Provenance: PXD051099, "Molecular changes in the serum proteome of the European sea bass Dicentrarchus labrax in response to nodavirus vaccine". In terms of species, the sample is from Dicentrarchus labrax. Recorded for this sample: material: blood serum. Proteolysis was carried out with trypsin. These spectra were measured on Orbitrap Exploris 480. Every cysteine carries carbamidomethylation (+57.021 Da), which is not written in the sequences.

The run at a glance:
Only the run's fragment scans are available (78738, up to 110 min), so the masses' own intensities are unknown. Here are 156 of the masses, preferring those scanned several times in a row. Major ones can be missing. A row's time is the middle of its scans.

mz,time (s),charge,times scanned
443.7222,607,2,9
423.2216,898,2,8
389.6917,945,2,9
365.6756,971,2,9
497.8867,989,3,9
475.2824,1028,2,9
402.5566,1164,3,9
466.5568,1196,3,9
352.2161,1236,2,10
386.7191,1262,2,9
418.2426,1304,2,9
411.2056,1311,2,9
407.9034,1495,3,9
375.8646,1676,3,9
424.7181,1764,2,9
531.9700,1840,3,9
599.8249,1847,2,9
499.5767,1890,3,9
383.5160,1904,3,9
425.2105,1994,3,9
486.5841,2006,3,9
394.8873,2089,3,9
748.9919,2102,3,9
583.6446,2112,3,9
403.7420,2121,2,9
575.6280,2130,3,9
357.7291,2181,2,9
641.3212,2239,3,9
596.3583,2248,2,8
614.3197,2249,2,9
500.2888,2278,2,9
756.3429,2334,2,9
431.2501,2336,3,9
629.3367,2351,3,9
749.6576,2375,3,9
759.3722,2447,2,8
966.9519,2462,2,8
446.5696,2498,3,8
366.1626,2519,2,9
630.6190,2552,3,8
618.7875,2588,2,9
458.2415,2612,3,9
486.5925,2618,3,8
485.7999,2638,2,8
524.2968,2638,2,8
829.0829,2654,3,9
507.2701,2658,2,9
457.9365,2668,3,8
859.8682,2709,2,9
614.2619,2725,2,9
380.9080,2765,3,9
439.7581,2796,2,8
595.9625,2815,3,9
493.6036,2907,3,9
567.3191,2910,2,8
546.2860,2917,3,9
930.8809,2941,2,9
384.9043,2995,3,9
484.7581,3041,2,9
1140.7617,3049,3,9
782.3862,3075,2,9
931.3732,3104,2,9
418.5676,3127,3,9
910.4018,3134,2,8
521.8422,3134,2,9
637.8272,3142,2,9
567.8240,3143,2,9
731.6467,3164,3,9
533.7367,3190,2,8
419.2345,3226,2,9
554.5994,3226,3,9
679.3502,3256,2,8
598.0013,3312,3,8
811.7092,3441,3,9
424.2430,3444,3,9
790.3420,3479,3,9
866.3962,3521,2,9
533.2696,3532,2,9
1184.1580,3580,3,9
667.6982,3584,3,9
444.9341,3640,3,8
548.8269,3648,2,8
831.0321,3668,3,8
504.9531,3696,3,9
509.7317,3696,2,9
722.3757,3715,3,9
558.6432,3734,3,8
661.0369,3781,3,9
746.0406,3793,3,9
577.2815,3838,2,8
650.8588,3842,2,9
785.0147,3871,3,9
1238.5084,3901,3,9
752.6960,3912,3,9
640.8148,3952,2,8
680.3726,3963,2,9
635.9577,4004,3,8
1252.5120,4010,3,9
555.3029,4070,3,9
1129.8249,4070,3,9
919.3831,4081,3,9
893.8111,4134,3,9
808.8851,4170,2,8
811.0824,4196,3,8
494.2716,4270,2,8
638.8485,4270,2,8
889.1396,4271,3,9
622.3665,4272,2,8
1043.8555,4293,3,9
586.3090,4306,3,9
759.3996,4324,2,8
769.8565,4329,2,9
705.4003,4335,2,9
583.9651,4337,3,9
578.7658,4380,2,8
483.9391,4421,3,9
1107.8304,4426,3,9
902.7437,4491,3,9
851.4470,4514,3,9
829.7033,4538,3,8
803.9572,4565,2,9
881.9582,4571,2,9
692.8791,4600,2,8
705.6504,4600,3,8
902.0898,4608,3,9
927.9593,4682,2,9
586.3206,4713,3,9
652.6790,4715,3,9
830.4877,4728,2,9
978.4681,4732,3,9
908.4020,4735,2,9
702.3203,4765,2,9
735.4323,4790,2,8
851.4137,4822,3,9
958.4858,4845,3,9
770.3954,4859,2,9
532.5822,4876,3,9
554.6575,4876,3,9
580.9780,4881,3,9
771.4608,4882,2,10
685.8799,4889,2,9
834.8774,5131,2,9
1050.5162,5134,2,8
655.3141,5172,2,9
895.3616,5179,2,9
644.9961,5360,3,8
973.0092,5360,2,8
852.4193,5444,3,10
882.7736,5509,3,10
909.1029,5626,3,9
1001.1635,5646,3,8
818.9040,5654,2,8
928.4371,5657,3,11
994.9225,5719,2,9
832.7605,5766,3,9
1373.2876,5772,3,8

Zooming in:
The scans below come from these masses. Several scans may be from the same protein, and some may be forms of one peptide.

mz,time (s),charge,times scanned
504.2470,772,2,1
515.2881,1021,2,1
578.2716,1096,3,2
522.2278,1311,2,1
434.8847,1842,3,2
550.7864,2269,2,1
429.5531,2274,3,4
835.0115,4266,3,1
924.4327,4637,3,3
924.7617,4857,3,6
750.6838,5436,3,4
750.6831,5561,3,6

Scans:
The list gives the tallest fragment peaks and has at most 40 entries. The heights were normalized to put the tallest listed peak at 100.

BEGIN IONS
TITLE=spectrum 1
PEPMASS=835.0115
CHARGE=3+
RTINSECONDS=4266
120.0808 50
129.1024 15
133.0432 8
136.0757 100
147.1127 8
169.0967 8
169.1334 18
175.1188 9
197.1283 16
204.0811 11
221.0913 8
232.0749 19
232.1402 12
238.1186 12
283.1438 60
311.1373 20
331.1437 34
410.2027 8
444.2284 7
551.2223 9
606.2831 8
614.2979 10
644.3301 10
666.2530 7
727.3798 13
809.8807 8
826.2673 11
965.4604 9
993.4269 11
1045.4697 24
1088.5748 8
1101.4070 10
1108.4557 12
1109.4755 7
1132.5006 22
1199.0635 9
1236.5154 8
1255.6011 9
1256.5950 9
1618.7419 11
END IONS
Ion assignments:
  175.1188 y1
  606.2831 y4
  993.4269 y8
  1108.4557 y9
  1236.5154 y10
  133.0432 immonium C(cam)
  136.0757 immonium Y
Interpretation: DNDKYDGNCALQDGSGWWMNR at M+1
Conf.: 85%
Protein: Fibrinogen gamma chain (A0A8C4IIX8)

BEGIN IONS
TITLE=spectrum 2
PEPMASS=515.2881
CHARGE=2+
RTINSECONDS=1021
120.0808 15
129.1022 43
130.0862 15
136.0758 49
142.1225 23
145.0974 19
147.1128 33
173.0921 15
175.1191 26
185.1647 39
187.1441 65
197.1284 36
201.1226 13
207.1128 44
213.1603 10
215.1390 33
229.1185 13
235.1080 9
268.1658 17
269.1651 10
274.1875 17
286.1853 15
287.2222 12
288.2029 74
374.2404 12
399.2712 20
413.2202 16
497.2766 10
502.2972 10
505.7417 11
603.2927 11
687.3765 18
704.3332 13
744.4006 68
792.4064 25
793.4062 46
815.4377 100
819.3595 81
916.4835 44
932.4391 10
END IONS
Ion assignments:
  147.1128 y1
  374.2404 y4
  502.2972 y5
  687.3765 y7
  744.4006 y8
  815.4377 y9
  916.4835 y10
  215.1390 b2
  129.1022 y1-H2O
  130.0862 y1-NH3
  197.1284 b2-H2O
  268.1658 b3-H2O
  187.1441 a2
Interpretation: ITAGGQQAGVK
Conf.: 99%
Protein: Fibrinogen gamma chain (A0A8C4IIX8)

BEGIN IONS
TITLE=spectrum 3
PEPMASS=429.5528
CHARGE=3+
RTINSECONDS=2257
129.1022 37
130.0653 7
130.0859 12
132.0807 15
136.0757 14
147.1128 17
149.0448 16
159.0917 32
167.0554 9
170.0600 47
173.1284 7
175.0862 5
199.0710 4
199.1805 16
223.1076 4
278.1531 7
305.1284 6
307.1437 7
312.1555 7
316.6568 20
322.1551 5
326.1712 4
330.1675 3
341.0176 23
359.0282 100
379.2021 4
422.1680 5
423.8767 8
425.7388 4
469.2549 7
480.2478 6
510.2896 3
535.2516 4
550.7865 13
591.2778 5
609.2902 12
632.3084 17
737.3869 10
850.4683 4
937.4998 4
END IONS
Ion assignments:
  147.1128 y1
  278.1531 y2
  379.2021 y3
  480.2478 y4
  609.2902 y5
  737.3869 y6
  850.4683 y7
  425.7388 y7²⁺
  937.4998 y8
  469.2549 y8²⁺
  550.7865 y9²⁺
  129.1022 y1-H2O
  130.0859 y1-NH3
  591.2778 y5-H2O
  322.1551 a2
  423.8767 p-NH3³⁺
  136.0757 immonium Y
  159.0917 immonium W
Interpretation: WYSLKETTMK
Conf.: 99%
Protein: Fibrinogen gamma chain (A0A8C4IIX8)

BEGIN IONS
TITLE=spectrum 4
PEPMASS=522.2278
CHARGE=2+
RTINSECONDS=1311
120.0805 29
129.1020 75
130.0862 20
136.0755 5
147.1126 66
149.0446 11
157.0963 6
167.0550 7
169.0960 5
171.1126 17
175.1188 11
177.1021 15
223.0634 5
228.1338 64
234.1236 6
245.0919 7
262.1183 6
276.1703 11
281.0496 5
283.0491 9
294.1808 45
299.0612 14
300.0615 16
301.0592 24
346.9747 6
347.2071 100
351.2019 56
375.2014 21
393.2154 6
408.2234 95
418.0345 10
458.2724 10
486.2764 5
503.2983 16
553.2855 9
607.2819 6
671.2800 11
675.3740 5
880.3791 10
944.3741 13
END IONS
Ion assignments:
  175.1188 y1
  671.2800 y5
  944.3741 y8
  157.0963 b2
  607.2819 y5-CH4SO
  880.3791 y8-CH4SO
  129.1020 a2
  136.0755 immonium Y
Interpretation: VGSEADM(+15.99)YR
Conf.: 90%
Protein: Fibrinogen gamma chain (A0A8C4IIX8)

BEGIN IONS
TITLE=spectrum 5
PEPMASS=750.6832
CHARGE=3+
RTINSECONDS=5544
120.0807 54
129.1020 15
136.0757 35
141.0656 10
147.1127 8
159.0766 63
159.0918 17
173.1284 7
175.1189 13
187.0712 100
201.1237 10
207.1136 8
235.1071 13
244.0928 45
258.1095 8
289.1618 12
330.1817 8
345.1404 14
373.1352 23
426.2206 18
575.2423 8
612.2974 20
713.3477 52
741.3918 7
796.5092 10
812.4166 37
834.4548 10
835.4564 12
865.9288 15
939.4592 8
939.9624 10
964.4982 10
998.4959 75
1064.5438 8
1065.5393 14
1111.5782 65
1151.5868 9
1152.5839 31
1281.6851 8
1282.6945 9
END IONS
Ion assignments:
  175.1189 y1
  289.1618 y2
  426.2206 y3
  612.2974 y4
  713.3477 y5
  812.4166 y6
  998.4959 y7
  1111.5782 y8
  1281.6851 y10
  865.9288 y14²⁺
  939.4592 y15²⁺
  187.0712 b2
  244.0928 b3
  373.1352 b4
  159.0766 a2
  345.1404 a4
  173.1284 internal-VT-CO
  201.1237 internal-VT
  258.1095 internal-AGE
  120.0807 immonium F
  136.0757 immonium Y
  159.0918 immonium W
  939.9624 y15²⁺ M+1
  1282.6945 y10 M+1
Interpretation: DAGEFGYDNGIIWVTWHNR
Conf.: 99%
Protein: Fibrinogen gamma chain (A0A8C4IIX8)

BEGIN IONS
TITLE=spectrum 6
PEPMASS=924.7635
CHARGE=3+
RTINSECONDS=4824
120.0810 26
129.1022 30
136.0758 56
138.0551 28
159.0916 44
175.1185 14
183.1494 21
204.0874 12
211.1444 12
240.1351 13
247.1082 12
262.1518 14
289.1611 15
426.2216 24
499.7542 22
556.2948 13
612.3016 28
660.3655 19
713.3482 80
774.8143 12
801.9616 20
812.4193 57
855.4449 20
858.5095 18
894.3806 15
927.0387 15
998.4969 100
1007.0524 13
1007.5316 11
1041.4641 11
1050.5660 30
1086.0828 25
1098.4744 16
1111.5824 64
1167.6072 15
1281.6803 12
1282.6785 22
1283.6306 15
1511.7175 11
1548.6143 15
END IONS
Compared with scan 5, this peptide measures about 522.24 Da heavier. Shared peaks include that scan's y2, y3, y4, y5, y6, y7, y8 and y10.
Ion assignments:
  175.1185 y1
  289.1611 y2
  426.2216 y3
  612.3016 y4
  713.3482 y5
  812.4193 y6
  998.4969 y7
  499.7542 y7²⁺
  1111.5824 y8
  556.2948 y8²⁺
  1281.6803 y10
  894.3806 b8
  1041.4641 b9
  1098.4744 b10
  1548.6143 b14
  774.8143 b14²⁺
  247.1082 b2-H2O
  120.0810 immonium F
  136.0758 immonium Y
  159.0916 immonium W
Interpretation: YTEKDAGEFGYDN(+0.98)GIIWVTWHNR
Conf.: 90%
Protein: Fibrinogen gamma chain (A0A8C4IIX8)

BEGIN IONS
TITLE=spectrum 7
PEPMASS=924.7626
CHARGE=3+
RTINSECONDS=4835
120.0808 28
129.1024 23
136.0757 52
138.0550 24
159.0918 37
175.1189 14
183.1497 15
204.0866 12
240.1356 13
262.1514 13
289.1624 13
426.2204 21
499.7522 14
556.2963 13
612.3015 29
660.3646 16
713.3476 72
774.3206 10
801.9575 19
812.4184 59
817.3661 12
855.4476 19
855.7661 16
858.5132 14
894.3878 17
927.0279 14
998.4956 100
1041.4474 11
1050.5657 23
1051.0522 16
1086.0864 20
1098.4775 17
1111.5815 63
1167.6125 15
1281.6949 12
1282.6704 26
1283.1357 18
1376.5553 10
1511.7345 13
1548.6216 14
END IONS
The same precursor as scan 6 and at about the same time. Recurring here: scan 6's y4, y5, y6, y7, y7²⁺, y8, y8²⁺ and y10.
Ion assignments:
  175.1189 y1
  289.1624 y2
  426.2204 y3
  612.3015 y4
  713.3476 y5
  812.4184 y6
  998.4956 y7
  499.7522 y7²⁺
  1111.5815 y8
  556.2963 y8²⁺
  1281.6949 y10
  1511.7345 y12
  894.3878 b8
  1041.4474 b9
  1098.4775 b10
  1376.5553 b12
  1548.6216 b14
  120.0808 immonium F
  136.0757 immonium Y
  159.0918 immonium W
Interpretation: YTEKDAGEFGYDN(+0.98)GIIWVTWHNR
Conf.: 75%
Protein: Fibrinogen gamma chain (A0A8C4IIX8), if the peptide is right

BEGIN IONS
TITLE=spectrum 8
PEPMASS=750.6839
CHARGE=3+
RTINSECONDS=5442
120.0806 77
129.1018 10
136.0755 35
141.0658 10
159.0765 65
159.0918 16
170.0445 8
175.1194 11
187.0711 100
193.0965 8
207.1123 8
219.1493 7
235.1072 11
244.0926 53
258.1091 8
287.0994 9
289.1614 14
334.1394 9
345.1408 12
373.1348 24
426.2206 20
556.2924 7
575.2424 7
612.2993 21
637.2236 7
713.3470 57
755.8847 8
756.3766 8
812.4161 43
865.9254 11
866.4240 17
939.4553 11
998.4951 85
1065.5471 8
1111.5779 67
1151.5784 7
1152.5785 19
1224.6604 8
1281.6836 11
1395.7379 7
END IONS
The same precursor as scan 5, but 2 min earlier. Recurring here: scan 5's y4, y5, y6, y7, y8, y10, y14²⁺ and y15²⁺.
Ion assignments:
  175.1194 y1
  289.1614 y2
  426.2206 y3
  612.2993 y4
  713.3470 y5
  812.4161 y6
  998.4951 y7
  1111.5779 y8
  556.2924 y8²⁺
  1224.6604 y9
  1281.6836 y10
  1395.7379 y11
  755.8847 y12²⁺
  865.9254 y14²⁺
  939.4553 y15²⁺
  187.0711 b2
  244.0926 b3
  373.1348 b4
  159.0765 a2
  345.1408 a4
  258.1091 internal-AGE
  287.0994 internal-DNG
  334.1394 internal-GEF
  120.0806 immonium F
  136.0755 immonium Y
  159.0918 immonium W
  866.4240 y14²⁺ M+1
Interpretation: DAGEFGYDNGIIWVTWHNR
Conf.: 99%
Protein: Fibrinogen gamma chain (A0A8C4IIX8)

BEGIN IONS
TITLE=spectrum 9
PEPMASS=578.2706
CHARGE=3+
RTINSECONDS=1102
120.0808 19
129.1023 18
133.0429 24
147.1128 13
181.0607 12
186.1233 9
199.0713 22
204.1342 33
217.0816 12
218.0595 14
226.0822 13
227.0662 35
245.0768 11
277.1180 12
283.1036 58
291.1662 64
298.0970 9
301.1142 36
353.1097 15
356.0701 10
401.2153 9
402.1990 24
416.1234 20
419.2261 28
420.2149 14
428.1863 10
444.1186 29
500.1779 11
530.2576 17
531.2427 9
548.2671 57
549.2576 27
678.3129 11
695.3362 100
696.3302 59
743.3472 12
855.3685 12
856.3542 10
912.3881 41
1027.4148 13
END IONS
Ion assignments: nothing assigned
Interpretation: none found

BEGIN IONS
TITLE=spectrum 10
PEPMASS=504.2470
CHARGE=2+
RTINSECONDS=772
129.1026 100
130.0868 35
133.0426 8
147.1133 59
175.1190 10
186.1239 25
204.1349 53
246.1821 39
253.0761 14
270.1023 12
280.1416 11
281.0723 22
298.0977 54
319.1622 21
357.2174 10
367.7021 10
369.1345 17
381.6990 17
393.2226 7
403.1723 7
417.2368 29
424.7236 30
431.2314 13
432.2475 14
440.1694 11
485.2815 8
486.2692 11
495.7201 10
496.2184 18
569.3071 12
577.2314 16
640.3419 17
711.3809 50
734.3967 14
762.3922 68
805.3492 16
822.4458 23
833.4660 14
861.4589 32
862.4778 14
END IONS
Ion assignments:
  147.1133 y1
  204.1349 y2
  298.0977 b2
  369.1345 b3
  440.1694 b4
  577.2314 b5
  129.1026 y1-H2O
  130.0868 y1-NH3
  186.1239 y2-H2O
  133.0426 a1
  270.1023 a2
  280.1416 internal-HAA
  393.2226 internal-AAHL
Interpretation: CHAAHLNGK
Conf.: 99%
Protein: Fibrinogen gamma chain (A0A8C4IIX8)

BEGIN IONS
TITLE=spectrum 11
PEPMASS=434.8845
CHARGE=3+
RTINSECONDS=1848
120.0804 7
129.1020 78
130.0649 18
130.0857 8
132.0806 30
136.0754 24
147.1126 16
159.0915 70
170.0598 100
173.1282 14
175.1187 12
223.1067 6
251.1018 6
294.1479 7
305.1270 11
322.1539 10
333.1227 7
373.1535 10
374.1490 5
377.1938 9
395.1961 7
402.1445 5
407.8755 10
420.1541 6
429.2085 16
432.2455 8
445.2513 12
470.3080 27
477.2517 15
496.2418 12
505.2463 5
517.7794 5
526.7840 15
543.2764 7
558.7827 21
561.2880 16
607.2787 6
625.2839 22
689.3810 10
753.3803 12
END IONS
Relative to scan 3, this peptide measures about 16.00 Da heavier. Recurring here: that scan's y1. Shifted by that mass: scan 3's y2 to 294.1479, y3 to 395.1961, y4 to 496.2418, y5 to 625.2839, y6 to 753.3803.
Ion assignments:
  147.1126 y1
  294.1479 y2
  395.1961 y3
  496.2418 y4
  625.2839 y5
  753.3803 y6
  377.1938 y6²⁺
  477.2517 y8²⁺
  558.7827 y9²⁺
  129.1020 y1-H2O
  130.0857 y1-NH3
  432.2455 y4-CH4SO
  561.2880 y5-CH4SO
  607.2787 y5-H2O
  689.3810 y6-CH4SO
  445.2513 y8-CH4SO²⁺
  526.7840 y9-CH4SO²⁺
  322.1539 a2
  429.2085 p-NH3³⁺
  136.0754 immonium Y
  159.0915 immonium W
Interpretation: WYSLKETTM(+15.99)K
Conf.: 99%
Protein: Fibrinogen gamma chain (A0A8C4IIX8)

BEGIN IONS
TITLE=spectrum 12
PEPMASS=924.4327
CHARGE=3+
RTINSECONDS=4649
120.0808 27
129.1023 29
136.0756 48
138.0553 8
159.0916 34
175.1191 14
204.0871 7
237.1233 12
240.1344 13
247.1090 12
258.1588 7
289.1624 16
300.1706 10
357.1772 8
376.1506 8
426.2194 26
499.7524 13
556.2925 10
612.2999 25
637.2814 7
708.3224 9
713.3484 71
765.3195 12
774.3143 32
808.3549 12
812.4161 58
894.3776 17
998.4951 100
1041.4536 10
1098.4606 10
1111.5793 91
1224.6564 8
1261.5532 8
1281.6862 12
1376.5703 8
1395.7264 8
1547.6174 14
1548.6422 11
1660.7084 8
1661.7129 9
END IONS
Compared with scan 6, the neutral mass is about 0.99 Da lighter. Recurring here: that scan's y4, y5, y6, y7, y7²⁺, y8, y8²⁺ and y10. Shifted by that mass, divided by the ion's charge: scan 6's b14 to 1547.6174, b14²⁺ to 774.3143.
Ion assignments:
  175.1191 y1
  289.1624 y2
  426.2194 y3
  612.2999 y4
  713.3484 y5
  357.1772 y5²⁺
  812.4161 y6
  998.4951 y7
  499.7524 y7²⁺
  1111.5793 y8
  556.2925 y8²⁺
  1224.6564 y9
  1281.6862 y10
  1395.7264 y11
  637.2814 b5
  708.3224 b6
  894.3776 b8
  1041.4536 b9
  1098.4606 b10
  1376.5703 b12
  1547.6174 b14
  774.3143 b14²⁺
  1660.7084 b15
  247.1090 b2-H2O
  376.1506 b3-H2O
  765.3195 b14-H2O²⁺
  237.1233 a2
  300.1706 internal-IW
  120.0808 immonium F
  136.0756 immonium Y
  159.0916 immonium W
  1661.7129 b15 M+1
Interpretation: YTEKDAGEFGYDNGIIWVTWHNR
Conf.: 99%
Protein: Fibrinogen gamma chain (A0A8C4IIX8)

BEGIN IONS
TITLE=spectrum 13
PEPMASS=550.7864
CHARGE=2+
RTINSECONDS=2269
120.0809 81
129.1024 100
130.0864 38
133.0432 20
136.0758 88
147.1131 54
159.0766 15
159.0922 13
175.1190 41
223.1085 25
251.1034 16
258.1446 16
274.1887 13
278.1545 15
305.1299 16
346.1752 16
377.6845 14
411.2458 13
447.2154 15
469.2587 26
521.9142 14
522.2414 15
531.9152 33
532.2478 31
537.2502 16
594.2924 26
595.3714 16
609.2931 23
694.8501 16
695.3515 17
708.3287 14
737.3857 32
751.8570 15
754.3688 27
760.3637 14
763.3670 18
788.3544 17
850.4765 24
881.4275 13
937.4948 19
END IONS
Compared with scan 3, the neutral mass is about 186.08 Da lighter. Shared peaks include scan 3's y1, y2, y5, y6, y7, y8 and y8²⁺.
Ion assignments:
  147.1131 y1
  278.1545 y2
  609.2931 y5
  737.3857 y6
  850.4765 y7
  937.4948 y8
  469.2587 y8²⁺
  251.1034 b2
  129.1024 y1-H2O
  130.0864 y1-NH3
  346.1752 b3-H2O
  223.1085 a2
  136.0758 immonium Y
Interpretation: YSLKETTMK
Conf.: 99%
Protein: Fibrinogen gamma chain (A0A8C4IIX8)

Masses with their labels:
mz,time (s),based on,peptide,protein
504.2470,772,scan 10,CHAAHLNGK,Fibrinogen gamma chain (A0A8C4IIX8)
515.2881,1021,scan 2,ITAGGQQAGVK,Fibrinogen gamma chain (A0A8C4IIX8)
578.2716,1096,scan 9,not assigned,-
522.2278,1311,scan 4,VGSEADM(+15.99)YR,Fibrinogen gamma chain (A0A8C4IIX8)
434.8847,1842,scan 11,WYSLKETTM(+15.99)K,Fibrinogen gamma chain (A0A8C4IIX8)
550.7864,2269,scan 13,YSLKETTMK,Fibrinogen gamma chain (A0A8C4IIX8)
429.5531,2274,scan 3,WYSLKETTMK,Fibrinogen gamma chain (A0A8C4IIX8)
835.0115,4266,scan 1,DNDKYDGNCALQDGSGWWMNR at M+1,Fibrinogen gamma chain (A0A8C4IIX8)
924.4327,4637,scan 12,YTEKDAGEFGYDNGIIWVTWHNR,Fibrinogen gamma chain (A0A8C4IIX8)
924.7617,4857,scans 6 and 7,YTEKDAGEFGYDN(+0.98)GIIWVTWHNR,Fibrinogen gamma chain (A0A8C4IIX8)
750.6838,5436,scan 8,DAGEFGYDNGIIWVTWHNR,Fibrinogen gamma chain (A0A8C4IIX8)
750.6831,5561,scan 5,DAGEFGYDNGIIWVTWHNR,Fibrinogen gamma chain (A0A8C4IIX8)

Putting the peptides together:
- Scans 1, 2, 3, 4, 5, 6, 8, 10, 11, 12 and 13: 8 peptides of Fibrinogen gamma chain (A0A8C4IIX8). These scans cover residues 287-295, 338-367, 374-406 and 413-423 of its 431 residues. Scan 7 may belong here too.